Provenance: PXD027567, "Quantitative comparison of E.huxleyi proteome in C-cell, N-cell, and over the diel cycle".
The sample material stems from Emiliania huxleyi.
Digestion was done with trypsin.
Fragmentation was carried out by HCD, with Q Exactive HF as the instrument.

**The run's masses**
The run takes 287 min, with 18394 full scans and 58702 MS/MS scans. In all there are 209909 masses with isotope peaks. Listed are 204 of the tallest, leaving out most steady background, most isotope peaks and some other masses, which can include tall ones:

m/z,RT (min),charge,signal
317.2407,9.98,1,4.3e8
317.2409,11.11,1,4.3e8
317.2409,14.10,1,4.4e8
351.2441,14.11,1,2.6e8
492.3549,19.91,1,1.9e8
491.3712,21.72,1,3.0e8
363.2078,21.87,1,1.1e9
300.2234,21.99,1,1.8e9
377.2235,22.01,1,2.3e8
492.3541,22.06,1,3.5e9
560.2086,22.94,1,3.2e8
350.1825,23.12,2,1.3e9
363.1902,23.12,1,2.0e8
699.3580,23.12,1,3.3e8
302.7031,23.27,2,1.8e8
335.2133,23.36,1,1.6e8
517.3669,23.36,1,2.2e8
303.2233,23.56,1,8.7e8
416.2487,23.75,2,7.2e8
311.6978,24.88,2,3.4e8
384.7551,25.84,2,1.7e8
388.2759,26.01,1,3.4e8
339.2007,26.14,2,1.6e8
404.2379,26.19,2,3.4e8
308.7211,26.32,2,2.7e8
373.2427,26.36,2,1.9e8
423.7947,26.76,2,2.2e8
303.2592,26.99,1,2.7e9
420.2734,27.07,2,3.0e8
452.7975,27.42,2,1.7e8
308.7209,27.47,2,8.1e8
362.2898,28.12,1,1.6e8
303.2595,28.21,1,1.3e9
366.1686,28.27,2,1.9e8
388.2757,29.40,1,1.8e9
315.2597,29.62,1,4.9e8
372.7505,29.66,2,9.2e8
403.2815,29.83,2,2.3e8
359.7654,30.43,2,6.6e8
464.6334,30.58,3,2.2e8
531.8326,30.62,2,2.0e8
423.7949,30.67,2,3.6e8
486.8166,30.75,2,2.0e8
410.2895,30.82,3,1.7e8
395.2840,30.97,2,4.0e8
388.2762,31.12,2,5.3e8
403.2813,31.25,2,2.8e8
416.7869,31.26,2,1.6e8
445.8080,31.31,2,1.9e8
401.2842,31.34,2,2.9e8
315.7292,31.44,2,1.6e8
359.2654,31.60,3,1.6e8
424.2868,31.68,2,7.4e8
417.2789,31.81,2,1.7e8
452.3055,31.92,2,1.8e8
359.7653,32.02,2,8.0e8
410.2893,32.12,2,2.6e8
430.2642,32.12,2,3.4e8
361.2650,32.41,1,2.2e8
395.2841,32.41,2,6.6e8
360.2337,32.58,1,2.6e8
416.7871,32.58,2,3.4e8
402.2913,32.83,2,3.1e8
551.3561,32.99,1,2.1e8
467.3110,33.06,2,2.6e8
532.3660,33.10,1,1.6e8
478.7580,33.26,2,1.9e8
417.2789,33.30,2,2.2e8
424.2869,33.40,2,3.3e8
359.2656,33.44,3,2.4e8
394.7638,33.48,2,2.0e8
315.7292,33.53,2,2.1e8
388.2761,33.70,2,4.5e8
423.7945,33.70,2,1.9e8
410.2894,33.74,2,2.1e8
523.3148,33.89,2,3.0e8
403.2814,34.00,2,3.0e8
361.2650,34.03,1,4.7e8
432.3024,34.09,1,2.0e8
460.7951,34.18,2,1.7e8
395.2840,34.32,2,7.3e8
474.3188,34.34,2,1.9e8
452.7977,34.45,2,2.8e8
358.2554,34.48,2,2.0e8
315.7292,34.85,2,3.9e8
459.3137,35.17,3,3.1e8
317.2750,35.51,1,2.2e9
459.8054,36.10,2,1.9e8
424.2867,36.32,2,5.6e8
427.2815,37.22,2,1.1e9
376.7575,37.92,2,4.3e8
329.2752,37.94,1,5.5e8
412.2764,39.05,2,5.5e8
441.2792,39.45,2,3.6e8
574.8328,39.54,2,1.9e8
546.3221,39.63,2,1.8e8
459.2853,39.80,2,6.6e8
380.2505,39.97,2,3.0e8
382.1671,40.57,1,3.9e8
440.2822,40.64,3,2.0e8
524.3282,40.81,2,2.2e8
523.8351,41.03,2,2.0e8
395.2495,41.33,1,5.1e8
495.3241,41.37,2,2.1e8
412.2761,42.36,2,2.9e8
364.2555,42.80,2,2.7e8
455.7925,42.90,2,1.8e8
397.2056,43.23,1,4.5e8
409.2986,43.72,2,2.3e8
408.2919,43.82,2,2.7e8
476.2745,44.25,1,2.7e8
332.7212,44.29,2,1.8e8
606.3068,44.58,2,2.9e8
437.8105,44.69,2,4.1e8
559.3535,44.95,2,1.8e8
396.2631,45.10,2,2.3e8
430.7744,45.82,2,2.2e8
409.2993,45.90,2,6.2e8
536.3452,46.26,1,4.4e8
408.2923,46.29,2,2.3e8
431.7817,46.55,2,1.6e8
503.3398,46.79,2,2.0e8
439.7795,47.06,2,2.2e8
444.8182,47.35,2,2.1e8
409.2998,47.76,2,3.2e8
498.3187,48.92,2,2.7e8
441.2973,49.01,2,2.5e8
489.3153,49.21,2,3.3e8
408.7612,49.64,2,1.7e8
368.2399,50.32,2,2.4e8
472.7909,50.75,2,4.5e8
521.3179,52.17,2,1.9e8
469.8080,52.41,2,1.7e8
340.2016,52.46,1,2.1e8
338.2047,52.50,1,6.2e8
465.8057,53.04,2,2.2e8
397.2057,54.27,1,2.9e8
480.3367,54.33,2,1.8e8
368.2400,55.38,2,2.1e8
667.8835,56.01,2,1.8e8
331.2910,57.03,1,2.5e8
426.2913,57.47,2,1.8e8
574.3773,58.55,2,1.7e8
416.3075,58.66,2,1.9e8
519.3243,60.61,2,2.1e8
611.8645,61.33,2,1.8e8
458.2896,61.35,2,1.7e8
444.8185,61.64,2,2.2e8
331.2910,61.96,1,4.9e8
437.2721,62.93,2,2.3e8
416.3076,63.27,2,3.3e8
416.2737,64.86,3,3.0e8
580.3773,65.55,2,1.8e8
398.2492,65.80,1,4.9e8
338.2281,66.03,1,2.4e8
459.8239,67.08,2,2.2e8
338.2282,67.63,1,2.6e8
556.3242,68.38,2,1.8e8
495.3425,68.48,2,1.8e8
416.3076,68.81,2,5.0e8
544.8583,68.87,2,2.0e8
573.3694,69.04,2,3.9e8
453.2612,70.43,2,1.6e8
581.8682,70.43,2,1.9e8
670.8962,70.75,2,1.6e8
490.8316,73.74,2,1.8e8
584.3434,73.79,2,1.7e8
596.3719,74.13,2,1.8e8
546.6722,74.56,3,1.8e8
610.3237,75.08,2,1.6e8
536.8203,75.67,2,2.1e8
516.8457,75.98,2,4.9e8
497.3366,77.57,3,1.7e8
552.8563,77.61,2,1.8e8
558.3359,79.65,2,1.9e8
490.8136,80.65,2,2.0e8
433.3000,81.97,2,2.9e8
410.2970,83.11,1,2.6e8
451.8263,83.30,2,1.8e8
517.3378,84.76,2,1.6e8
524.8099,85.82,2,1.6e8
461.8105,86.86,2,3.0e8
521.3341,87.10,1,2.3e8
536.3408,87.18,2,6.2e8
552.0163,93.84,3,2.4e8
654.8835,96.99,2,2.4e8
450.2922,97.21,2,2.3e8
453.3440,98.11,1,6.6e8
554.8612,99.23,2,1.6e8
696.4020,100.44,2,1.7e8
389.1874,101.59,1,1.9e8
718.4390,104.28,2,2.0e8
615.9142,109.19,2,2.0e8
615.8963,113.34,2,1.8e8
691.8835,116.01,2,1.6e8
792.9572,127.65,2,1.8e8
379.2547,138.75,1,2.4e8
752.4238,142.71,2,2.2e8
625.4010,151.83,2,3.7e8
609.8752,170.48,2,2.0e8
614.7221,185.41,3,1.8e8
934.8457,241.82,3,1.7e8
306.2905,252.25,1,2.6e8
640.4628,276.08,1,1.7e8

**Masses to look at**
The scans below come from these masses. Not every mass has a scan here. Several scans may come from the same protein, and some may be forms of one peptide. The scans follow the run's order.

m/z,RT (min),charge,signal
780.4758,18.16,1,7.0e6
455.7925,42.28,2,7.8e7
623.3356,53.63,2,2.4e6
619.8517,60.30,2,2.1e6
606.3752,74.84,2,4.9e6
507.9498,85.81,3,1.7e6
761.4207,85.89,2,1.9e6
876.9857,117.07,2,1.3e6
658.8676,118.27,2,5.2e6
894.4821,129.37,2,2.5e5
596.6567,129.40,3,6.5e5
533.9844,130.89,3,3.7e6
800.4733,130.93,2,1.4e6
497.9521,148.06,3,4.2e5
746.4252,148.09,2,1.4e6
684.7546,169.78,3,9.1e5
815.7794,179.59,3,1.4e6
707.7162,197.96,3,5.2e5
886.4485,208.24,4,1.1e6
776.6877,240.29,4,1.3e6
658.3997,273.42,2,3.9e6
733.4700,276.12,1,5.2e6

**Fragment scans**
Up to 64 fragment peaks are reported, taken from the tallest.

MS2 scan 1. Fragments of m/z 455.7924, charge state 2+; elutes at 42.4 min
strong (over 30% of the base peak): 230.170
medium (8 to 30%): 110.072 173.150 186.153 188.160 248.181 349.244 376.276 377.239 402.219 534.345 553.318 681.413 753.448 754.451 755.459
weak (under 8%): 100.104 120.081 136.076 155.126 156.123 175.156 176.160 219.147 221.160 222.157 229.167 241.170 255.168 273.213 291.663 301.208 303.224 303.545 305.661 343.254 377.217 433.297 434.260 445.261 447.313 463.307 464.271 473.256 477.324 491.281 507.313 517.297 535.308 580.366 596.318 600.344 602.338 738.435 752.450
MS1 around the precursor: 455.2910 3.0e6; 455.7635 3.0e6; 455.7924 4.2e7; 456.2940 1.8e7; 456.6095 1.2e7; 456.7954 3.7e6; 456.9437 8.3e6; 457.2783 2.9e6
Annotation: no ion series assigned
Best match: no confident match

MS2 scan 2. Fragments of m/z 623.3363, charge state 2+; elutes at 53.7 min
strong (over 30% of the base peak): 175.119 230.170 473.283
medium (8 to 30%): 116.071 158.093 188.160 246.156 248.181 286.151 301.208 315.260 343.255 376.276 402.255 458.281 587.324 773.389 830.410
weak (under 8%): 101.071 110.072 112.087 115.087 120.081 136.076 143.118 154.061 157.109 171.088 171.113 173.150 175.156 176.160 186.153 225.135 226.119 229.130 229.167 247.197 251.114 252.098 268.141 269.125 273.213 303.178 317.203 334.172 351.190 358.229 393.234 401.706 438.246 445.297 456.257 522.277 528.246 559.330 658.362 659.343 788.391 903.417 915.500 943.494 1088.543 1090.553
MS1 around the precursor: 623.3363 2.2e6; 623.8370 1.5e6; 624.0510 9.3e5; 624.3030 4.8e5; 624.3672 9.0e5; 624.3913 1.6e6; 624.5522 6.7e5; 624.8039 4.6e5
Annotation: 230.170 -> tag ion; 473.283 -> y4; 175.119 -> y1; 458.281 -> b2; 773.389 -> b5; 830.410 -> b6; 286.151 -> y2-NH3; 158.093 -> y1-NH3; 343.255 -> b1; 315.260 -> a1; 587.324 -> b3; 143.118 -> internal-GI-CO; 788.391 -> y7; 658.362 -> b4; 112.087 -> imm(R-NH3); 559.330 -> a3; 456.257 -> y4-NH3; 157.109 -> y1-H2O; 903.417 -> y8; 101.071 -> imm(Q); 943.494 -> b7; 915.500 -> a7; 659.343 -> y6; 303.178 -> y2; 171.113 -> internal-GI
Best match: (+229.16)-IDEADGIQR (confidence 0.99)

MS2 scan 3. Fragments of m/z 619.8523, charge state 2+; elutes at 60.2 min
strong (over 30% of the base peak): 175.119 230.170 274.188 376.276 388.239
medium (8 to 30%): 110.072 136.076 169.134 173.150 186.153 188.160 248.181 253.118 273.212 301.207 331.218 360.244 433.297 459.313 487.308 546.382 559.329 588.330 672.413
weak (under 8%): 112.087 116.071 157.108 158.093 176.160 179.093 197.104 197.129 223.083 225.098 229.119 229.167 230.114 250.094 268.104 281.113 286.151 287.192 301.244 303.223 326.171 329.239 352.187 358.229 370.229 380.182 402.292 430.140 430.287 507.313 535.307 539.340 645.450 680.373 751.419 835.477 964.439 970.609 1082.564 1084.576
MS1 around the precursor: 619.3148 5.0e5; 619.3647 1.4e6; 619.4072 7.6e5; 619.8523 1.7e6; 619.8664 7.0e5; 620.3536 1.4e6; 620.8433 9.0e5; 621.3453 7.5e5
Annotation: 230.170 -> tag ion; 175.119 -> y1; 559.329 -> b3; 136.076 -> imm(Y); 672.413 -> b4; 331.218 -> b1; 158.093 -> y1-NH3; 430.287 -> b2; 680.373 -> y5; 835.477 -> b5; 303.223 -> a1; 286.151 -> y2-NH3; 112.087 -> imm(R-NH3); 402.292 -> a2; 157.108 -> y1-H2O
Best match: (+229.16)-TVEIYTQR (confidence 0.99)

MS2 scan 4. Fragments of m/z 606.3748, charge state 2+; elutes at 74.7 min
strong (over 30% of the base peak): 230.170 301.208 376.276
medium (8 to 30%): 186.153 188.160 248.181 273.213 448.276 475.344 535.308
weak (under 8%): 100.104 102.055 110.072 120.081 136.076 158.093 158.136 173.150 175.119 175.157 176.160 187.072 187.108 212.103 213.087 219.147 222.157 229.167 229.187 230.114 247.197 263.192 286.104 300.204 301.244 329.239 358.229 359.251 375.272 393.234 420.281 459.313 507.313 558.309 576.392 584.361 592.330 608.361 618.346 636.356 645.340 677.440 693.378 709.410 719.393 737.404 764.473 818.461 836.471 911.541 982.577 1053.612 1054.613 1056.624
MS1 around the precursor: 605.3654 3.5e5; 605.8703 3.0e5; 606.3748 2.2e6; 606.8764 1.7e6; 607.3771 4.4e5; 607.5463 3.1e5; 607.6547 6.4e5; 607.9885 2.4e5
Annotation: 230.170 -> tag ion; 376.276 -> y1; 301.208 -> b1; 273.213 -> a1; 448.276 -> b2; 475.344 -> y2; 535.308 -> b3; 420.281 -> a2; 576.392 -> y3; 911.541 -> y6; 636.356 -> b4; 737.404 -> b5; 120.081 -> imm(F); 719.393 -> b5-H2O; 764.473 -> y5; 677.440 -> y4; 618.346 -> b4-H2O; 818.461 -> b6-H2O; 836.471 -> b6; 507.313 -> a3; 608.361 -> a4; 709.410 -> a5; 359.251 -> y1-NH3
Best match: (+229.16)-AFSTTVK(+229.16) (confidence 0.99)

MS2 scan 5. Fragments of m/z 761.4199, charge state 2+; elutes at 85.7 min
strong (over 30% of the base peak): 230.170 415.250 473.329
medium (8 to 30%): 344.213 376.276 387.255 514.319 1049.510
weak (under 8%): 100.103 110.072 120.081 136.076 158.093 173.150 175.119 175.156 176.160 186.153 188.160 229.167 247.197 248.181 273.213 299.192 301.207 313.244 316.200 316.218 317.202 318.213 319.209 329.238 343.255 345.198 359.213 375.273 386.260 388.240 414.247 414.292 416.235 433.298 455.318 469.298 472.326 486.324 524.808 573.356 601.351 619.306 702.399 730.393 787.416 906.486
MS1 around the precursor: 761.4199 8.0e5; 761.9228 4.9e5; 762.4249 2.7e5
Annotation: 473.329 -> y2; 230.170 -> tag ion; 415.250 -> b2; 344.213 -> b1; 376.276 -> y1; 387.255 -> a2; 514.319 -> b3; 1049.510 -> b8; 316.218 -> a1; 486.324 -> a3; 601.351 -> b4; 730.393 -> b5; 787.416 -> b6; 120.081 -> imm(F); 455.318 -> y2-H2O; 702.399 -> a5; 573.356 -> a4
Best match: (+229.16)-NAVSEGFDPK(+229.16) (confidence 0.99)

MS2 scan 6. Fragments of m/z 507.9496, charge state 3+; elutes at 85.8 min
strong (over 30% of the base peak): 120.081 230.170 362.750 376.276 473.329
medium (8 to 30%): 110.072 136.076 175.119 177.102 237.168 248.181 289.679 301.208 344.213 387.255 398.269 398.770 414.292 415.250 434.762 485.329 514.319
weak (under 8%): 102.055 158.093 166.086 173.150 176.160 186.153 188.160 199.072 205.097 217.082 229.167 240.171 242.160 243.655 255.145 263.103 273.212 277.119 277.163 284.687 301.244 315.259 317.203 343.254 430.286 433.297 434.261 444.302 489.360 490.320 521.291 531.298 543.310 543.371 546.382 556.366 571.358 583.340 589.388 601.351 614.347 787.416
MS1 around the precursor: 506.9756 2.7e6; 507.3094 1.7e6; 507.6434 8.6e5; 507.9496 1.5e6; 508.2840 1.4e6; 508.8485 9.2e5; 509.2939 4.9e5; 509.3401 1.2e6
The same neutral mass as scan 5, at another charge and at about the same time. Shared peaks include that scan's b1, b2, b3, b4, b6, y1 and y2.
Annotation: 230.170 -> tag ion; 120.081 -> imm(F); 376.276 -> y1; 473.329 -> y2; 415.250 -> b2; 237.168 -> y2^2+; 514.319 -> b3; 344.213 -> b1; 387.255 -> a2; 102.055 -> imm(E); 601.351 -> b4; 787.416 -> b6; 583.340 -> b4-H2O
Best match: (+229.16)-NAVSEGFDPK(+229.16) (confidence 0.99)

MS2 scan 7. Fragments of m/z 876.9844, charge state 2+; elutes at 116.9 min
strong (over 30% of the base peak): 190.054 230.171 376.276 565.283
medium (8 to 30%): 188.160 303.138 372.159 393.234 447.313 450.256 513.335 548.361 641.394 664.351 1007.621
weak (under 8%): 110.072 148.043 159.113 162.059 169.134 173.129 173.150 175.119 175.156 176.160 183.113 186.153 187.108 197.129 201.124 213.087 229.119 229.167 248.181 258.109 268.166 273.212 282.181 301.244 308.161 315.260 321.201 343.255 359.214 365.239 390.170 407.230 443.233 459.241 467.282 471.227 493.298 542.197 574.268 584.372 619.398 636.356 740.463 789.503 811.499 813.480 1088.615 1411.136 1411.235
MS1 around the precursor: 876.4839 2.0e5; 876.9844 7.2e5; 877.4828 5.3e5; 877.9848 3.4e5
Annotation: 230.171 -> tag ion; 190.054 -> b1; 376.276 -> y1; 372.159 -> b3-H2O; 303.138 -> b2; 513.335 -> y2; 1007.621 -> y8; 641.394 -> y4; 268.166 -> internal-PVA; 390.170 -> b3; 471.227 -> b4-H2O; 110.072 -> imm(H); 740.463 -> y5; 162.059 -> a1; 811.499 -> y6; 584.372 -> y3
Best match: (+42.01)-M(+15.99)LSVEQPVAVGAHK(+229.16) (confidence 0.98)

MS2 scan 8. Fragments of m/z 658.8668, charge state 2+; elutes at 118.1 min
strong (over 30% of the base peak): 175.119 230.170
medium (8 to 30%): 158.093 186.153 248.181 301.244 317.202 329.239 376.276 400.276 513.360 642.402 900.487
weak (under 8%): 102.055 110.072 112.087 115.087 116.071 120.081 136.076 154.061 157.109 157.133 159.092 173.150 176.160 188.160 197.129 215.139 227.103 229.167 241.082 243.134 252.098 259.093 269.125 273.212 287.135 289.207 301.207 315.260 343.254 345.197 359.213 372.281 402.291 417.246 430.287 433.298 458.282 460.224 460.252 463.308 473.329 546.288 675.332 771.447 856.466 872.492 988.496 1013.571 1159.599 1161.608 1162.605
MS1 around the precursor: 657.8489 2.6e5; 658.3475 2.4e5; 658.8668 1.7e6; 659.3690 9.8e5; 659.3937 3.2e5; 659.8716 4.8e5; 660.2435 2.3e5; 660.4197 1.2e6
Annotation: 230.170 -> tag ion; 175.119 -> y1; 329.239 -> b1; 301.244 -> a1; 400.276 -> b2; 900.487 -> b6; 642.402 -> b4; 513.360 -> b3; 158.093 -> y1-NH3; 417.246 -> y3; 988.496 -> y8; 771.447 -> b5; 546.288 -> y4; 675.332 -> y5; 287.135 -> y2-NH3; 102.055 -> imm(E); 112.087 -> imm(R-NH3); 157.109 -> y1-H2O; 1013.571 -> b7; 372.281 -> a2; 872.492 -> a6
Best match: (+229.16)-VALEEELER (confidence 0.99)

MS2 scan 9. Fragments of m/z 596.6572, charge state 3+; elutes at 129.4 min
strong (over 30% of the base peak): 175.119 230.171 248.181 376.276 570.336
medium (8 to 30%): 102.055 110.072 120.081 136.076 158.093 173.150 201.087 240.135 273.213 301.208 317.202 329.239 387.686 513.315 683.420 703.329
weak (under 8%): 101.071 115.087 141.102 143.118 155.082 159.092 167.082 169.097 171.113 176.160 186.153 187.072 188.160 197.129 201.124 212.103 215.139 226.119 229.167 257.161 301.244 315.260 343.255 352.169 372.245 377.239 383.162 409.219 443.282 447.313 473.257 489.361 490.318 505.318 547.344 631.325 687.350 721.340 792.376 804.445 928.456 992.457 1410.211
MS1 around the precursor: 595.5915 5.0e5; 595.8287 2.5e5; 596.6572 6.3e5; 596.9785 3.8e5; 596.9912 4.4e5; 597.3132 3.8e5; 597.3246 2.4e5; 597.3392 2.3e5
Annotation: 230.171 -> tag ion; 175.119 -> y1; 570.336 -> y6; 158.093 -> y1-NH3; 683.420 -> y7; 513.315 -> y5; 703.329 -> b5-H2O; 240.135 -> internal-PAA; 102.055 -> imm(E); 792.376 -> b6; 257.161 -> y5^2+; 992.457 -> b8; 226.119 -> internal-GPA; 721.340 -> b5; 928.456 -> b8-CH4SO
Best match: (+229.16)-M(+15.99)EAGSAAELLGPAAVR (confidence 0.90)

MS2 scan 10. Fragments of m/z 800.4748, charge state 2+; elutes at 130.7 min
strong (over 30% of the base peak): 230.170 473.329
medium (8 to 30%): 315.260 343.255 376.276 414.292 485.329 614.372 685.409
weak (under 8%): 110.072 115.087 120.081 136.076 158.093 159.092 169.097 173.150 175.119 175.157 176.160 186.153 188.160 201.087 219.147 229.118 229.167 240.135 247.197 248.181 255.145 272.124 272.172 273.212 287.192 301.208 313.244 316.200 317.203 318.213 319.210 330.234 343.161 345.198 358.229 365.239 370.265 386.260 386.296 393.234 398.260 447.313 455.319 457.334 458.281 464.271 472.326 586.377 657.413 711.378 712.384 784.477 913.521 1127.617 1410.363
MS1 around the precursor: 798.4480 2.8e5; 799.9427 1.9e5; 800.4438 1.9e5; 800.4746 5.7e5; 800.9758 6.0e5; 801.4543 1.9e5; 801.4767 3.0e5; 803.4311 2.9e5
Annotation: 230.170 -> tag ion; 473.329 -> y2; 343.255 -> b1; 376.276 -> y1; 414.292 -> b2; 614.372 -> b4; 315.260 -> a1; 685.409 -> b5; 485.329 -> b3; 913.521 -> b7; 784.477 -> b6; 1127.617 -> b9; 386.296 -> a2; 586.377 -> a4; 201.087 -> internal-AE; 455.319 -> y2-H2O; 457.334 -> a3; 272.124 -> internal-AAE; 343.161 -> internal-AAEA; 657.413 -> a5; 229.118 -> internal-VE
Best match: (+229.16)-LAAEAVEVDPK(+229.16) (confidence 0.99)

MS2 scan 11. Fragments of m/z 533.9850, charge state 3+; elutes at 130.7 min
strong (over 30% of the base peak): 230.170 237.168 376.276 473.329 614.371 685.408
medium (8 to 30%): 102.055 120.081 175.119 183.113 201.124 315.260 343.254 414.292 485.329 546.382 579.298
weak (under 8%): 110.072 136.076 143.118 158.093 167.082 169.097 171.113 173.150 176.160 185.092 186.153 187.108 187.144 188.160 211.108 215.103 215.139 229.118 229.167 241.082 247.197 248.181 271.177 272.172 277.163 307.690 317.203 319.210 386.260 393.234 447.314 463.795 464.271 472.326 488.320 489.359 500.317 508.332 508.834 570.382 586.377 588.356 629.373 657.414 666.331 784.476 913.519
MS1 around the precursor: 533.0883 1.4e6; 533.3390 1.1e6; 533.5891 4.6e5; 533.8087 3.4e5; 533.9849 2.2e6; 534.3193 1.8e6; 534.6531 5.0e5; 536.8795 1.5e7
Same neutral mass as scan 10, at another charge and at about the same time. Recurring here: that scan's b2, b3, b4, b5, b6, b7, y1 and y2.
Annotation: 473.329 -> y2; 230.170 -> tag ion; 376.276 -> y1; 614.371 -> b4; 685.408 -> b5; 237.168 -> y2^2+; 414.292 -> b2; 343.254 -> b1; 485.329 -> b3; 102.055 -> imm(E); 201.124 -> internal-VE-CO; 315.260 -> a1; 784.476 -> b6; 211.108 -> internal-VE-H2O; 143.118 -> internal-AV-CO; 229.118 -> internal-VE; 586.377 -> a4; 913.519 -> b7; 215.103 -> internal-VD; 187.108 -> internal-VD-CO; 588.356 -> y3; 171.113 -> internal-AV; 657.414 -> a5
Best match: (+229.16)-LAAEAVEVDPK(+229.16) (confidence 0.99)

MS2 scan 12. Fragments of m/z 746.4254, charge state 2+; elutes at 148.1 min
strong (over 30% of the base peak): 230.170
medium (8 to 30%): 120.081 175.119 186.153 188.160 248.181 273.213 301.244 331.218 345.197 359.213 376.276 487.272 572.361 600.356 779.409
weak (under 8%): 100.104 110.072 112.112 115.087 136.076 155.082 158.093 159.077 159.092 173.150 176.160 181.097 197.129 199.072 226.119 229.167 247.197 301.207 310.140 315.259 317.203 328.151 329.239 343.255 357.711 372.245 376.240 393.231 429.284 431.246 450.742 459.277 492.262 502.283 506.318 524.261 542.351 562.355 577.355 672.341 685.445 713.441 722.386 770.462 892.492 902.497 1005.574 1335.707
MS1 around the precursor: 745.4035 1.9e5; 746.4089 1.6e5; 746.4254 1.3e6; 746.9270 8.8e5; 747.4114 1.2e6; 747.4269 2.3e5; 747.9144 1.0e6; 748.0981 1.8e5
Annotation: 230.170 -> tag ion; 487.272 -> b2; 376.276 -> y1; 600.356 -> b3; 359.213 -> b1; 331.218 -> a1; 779.409 -> y4; 572.361 -> a3; 159.092 -> imm(W); 892.492 -> y5; 562.355 -> y2; 459.277 -> a2; 713.441 -> b4; 1005.574 -> y6; 722.386 -> y3; 770.462 -> b5; 685.445 -> a4
Best match: (+229.16)-EQLIGC(+57.02)WK(+229.16) (confidence 0.99)

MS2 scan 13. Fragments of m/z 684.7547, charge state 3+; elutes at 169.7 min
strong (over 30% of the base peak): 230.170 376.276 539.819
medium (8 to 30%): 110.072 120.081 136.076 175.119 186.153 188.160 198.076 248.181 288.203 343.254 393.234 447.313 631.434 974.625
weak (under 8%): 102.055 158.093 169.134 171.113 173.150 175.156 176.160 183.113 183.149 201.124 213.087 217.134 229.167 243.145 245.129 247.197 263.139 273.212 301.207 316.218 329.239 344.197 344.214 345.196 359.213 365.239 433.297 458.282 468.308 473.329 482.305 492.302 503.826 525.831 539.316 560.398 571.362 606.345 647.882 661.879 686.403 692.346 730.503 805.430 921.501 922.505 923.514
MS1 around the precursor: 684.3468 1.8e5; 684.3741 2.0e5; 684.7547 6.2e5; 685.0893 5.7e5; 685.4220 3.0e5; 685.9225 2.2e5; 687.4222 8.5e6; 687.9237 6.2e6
Annotation: 230.170 -> tag ion; 539.819 -> b5^2+; 376.276 -> y1; 447.313 -> y2; 136.076 -> imm(Y); 120.081 -> imm(F); 393.234 -> b1; 974.625 -> y7; 631.434 -> y4; 560.398 -> y3; 661.879 -> b7^2+; 365.239 -> a1; 606.345 -> b3; 686.403 -> internal-VNK(+229.16)D; 492.302 -> b2; 482.305 -> b4^2+; 344.197 -> internal-PFV; 316.218 -> y4^2+; 730.503 -> y5
Best match: (+229.16)-YVNK(+229.16)DPFVALAK(+229.16) (confidence 0.99)

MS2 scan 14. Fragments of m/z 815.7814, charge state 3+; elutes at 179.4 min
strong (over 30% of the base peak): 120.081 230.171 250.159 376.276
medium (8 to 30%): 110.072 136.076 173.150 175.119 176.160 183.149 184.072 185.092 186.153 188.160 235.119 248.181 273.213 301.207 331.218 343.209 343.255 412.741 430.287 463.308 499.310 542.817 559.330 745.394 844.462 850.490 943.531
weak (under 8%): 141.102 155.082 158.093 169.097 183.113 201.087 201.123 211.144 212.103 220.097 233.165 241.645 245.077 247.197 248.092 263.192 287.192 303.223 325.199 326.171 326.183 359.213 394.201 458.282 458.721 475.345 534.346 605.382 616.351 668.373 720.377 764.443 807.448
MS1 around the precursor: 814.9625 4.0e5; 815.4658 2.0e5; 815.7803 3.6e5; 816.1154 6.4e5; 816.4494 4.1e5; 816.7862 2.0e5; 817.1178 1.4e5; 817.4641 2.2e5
Annotation: 230.171 -> tag ion; 120.081 -> imm(F); 250.159 -> y4^2+; 745.394 -> b5; 175.119 -> y1; 343.209 -> y3; 844.462 -> b6; 542.817 -> y9^2+; 412.741 -> y7^2+; 331.218 -> b1; 943.531 -> b7; 499.310 -> y4; 430.287 -> b2; 559.330 -> b3; 616.351 -> b4; 807.448 -> y7-NH3; 303.223 -> a1; 326.183 -> y3-NH3; 158.093 -> y1-NH3; 325.199 -> y3-H2O; 326.171 -> internal-PLD; 241.645 -> y4-NH3^2+
Best match: (+229.16)-TVEGEVVTTTDFLPLDRPAR (confidence 0.99)

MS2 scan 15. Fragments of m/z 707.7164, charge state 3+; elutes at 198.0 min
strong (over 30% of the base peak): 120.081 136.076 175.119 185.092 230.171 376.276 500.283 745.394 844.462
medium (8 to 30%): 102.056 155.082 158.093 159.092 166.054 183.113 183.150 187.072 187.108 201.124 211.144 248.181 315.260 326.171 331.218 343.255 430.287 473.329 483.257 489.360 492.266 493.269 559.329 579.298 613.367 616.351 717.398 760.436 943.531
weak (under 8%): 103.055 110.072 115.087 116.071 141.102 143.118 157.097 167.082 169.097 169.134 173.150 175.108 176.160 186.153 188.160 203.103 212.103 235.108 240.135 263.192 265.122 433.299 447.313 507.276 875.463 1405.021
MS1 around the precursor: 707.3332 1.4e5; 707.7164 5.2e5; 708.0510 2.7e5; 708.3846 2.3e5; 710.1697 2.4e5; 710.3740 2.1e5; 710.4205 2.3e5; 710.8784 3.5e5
Against scan 14, this peptide measures about 324.19 Da lighter. Recurring here: scan 14's b1, b2, b3, b4, b5, b6, b7 and y1.
Annotation: 230.171 -> tag ion; 175.119 -> y1; 745.394 -> b5; 120.081 -> imm(F); 500.283 -> y4; 844.462 -> b6; 616.351 -> b4; 559.329 -> b3; 613.367 -> y5; 430.287 -> b2; 760.436 -> y6; 326.171 -> internal-PLD; 331.218 -> b1; 943.531 -> b7; 483.257 -> y4-NH3; 102.056 -> imm(E); 158.093 -> y1-NH3; 717.398 -> a5; 875.463 -> y7
Best match: (+229.16)-TVEGEVVTTTDFLPLDR (confidence 0.99)

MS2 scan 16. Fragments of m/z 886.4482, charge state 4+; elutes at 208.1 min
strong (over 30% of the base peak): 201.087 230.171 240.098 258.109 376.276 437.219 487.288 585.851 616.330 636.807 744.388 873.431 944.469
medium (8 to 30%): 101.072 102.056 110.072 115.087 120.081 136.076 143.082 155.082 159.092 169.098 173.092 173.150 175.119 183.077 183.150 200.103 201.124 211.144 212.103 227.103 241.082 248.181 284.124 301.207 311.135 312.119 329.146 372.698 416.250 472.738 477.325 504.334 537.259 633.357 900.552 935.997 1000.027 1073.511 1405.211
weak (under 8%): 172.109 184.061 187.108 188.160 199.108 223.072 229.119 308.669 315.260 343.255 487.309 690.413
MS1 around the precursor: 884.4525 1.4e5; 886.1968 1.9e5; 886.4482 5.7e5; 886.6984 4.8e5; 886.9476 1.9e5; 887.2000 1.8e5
Annotation: 230.171 -> tag ion; 616.330 -> b3; 376.276 -> y1; 873.431 -> b5; 240.098 -> internal-AEG-H2O; 258.109 -> internal-AEG; 744.388 -> b4; 487.288 -> b2; 944.469 -> b6; 585.851 -> y7^2+; 102.056 -> imm(E); 329.146 -> internal-AEQ; 504.334 -> y2; 416.250 -> b1; 311.135 -> internal-AEQ-H2O; 1073.511 -> b7; 101.072 -> imm(Q); 900.552 -> y5; 1000.027 -> y15^2+; 935.997 -> y13^2+; 159.092 -> imm(W); 487.309 -> y2-NH3; 690.413 -> y3
Best match: (+229.16)-WAEQEAEQAAAEGAVEEVEDNRPLWQK(+229.16) selected as M+1 (confidence 0.99)

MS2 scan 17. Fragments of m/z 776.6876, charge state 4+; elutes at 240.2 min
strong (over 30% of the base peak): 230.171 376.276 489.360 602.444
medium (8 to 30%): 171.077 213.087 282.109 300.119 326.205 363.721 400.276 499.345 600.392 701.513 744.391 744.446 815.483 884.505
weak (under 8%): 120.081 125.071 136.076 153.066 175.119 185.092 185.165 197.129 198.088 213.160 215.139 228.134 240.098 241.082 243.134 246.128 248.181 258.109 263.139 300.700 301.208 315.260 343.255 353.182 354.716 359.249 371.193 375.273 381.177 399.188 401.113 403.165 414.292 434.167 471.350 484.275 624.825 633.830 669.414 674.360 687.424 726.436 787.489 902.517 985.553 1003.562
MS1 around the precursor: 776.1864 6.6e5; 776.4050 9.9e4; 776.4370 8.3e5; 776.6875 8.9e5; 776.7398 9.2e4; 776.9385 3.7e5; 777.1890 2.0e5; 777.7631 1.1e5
Annotation: 376.276 -> y1; 489.360 -> y2; 230.171 -> tag ion; 602.444 -> y3; 499.345 -> b3; 744.446 -> b6; 815.483 -> b7; 701.513 -> y4; 282.109 -> internal-PDS-H2O; 213.087 -> internal-PD; 600.392 -> b4; 400.276 -> b2; 884.505 -> b8-H2O; 300.119 -> internal-PDS; 343.255 -> b1; 687.424 -> b5; 1003.562 -> b9; 240.098 -> internal-QE-H2O; 353.182 -> internal-LEQ-H2O; 258.109 -> internal-QE; 985.553 -> b9-H2O; 185.165 -> internal-LV-CO; 371.193 -> internal-LEQ; 471.350 -> a3; 315.260 -> a1; 902.517 -> b8; 243.134 -> internal-LE; 726.436 -> b6-H2O; 213.160 -> internal-LV; 228.134 -> internal-VQ; 403.165 -> internal-EC(+57.02)L; 787.489 -> a7; 399.188 -> internal-PDSV; 185.092 -> internal-PD-CO; 215.139 -> internal-LE-CO; 669.414 -> b5-H2O; 359.249 -> y1-NH3; 484.275 -> internal-LEQL
Best match: (+229.16)-IGVTSGASTPDSVVQEC(+57.02)LEQLVLLK(+229.16) selected as M+2 (confidence 0.99)

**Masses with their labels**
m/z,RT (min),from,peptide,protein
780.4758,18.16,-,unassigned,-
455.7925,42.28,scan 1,unassigned,-
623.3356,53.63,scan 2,(+229.16)-IDEADGIQR,Plastid lipid-associated protein/fibrillin conserved domain-containing protein (A0A7S3T1E2)
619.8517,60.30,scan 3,(+229.16)-TVEIYTQR,Plastid lipid-associated protein/fibrillin conserved domain-containing protein (A0A7S3T1E2)
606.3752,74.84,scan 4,(+229.16)-AFSTTVK(+229.16),Plastid lipid-associated protein/fibrillin conserved domain-containing protein (A0A7S3T1E2)
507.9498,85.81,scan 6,(+229.16)-NAVSEGFDPK(+229.16),4-hydroxy-3-methylbut-2-enyl diphosphate reductase (R1EYP7)
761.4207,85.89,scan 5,(+229.16)-NAVSEGFDPK(+229.16),4-hydroxy-3-methylbut-2-enyl diphosphate reductase (R1EYP7)
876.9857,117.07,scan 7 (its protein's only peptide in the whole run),(+42.01)-M(+15.99)LSVEQPVAVGAHK(+229.16),Proteasomal ATPase OB C-terminal domain-containing protein (R1FEG1) (rests on one peptide)
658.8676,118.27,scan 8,(+229.16)-VALEEELER,Plastid lipid-associated protein/fibrillin conserved domain-containing protein (A0A7S3T1E2)
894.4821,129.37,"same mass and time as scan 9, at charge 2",(+229.16)-M(+15.99)EAGSAAELLGPAAVR,Plastid lipid-associated protein/fibrillin conserved domain-containing protein (A0A7S3T1E2)
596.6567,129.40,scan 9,(+229.16)-M(+15.99)EAGSAAELLGPAAVR,Plastid lipid-associated protein/fibrillin conserved domain-containing protein (A0A7S3T1E2)
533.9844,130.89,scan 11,(+229.16)-LAAEAVEVDPK(+229.16),Plastid lipid-associated protein/fibrillin conserved domain-containing protein (A0A7S3T1E2)
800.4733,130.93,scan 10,(+229.16)-LAAEAVEVDPK(+229.16),Plastid lipid-associated protein/fibrillin conserved domain-containing protein (A0A7S3T1E2)
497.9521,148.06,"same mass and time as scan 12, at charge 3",(+229.16)-EQLIGC(+57.02)WK(+229.16),Plastid lipid-associated protein/fibrillin conserved domain-containing protein (A0A7S3T1E2)
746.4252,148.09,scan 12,(+229.16)-EQLIGC(+57.02)WK(+229.16),Plastid lipid-associated protein/fibrillin conserved domain-containing protein (A0A7S3T1E2)
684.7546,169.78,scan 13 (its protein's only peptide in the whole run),(+229.16)-YVNK(+229.16)DPFVALAK(+229.16),Ubiquitin-like domain-containing protein (R1FV81) (rests on one peptide)
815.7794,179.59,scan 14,(+229.16)-TVEGEVVTTTDFLPLDRPAR,4-hydroxy-3-methylbut-2-enyl diphosphate reductase (R1EYP7)
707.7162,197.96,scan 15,(+229.16)-TVEGEVVTTTDFLPLDR,4-hydroxy-3-methylbut-2-enyl diphosphate reductase (R1EYP7)
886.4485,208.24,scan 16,(+229.16)-WAEQEAEQAAAEGAVEEVEDNRPLWQK(+229.16) selected as M+1,Plastid lipid-associated protein/fibrillin conserved domain-containing protein (A0A7S3T1E2)
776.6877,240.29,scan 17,(+229.16)-IGVTSGASTPDSVVQEC(+57.02)LEQLVLLK(+229.16) selected as M+2,4-hydroxy-3-methylbut-2-enyl diphosphate reductase (R1EYP7)
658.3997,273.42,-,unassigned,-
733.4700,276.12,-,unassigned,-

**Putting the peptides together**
- Scans 2, 3, 4, 8, 9, 10, 11, 12 and 16: 8 peptides of Plastid lipid-associated protein/fibrillin conserved domain-containing protein (EHUX00137_LOCUS30587, A0A7S3T1E2). These scans cover residues 90-122, 186-192, 207-214, 263-300 and 302-310 of its 333 residues.
- Scans 5, 6, 14, 15 and 17: 4 peptides of 4-hydroxy-3-methylbut-2-enyl diphosphate reductase (EMIHUDRAFT_112566, R1EYP7). These scans cover residues 331-340 and 472-516 of its 522 residues.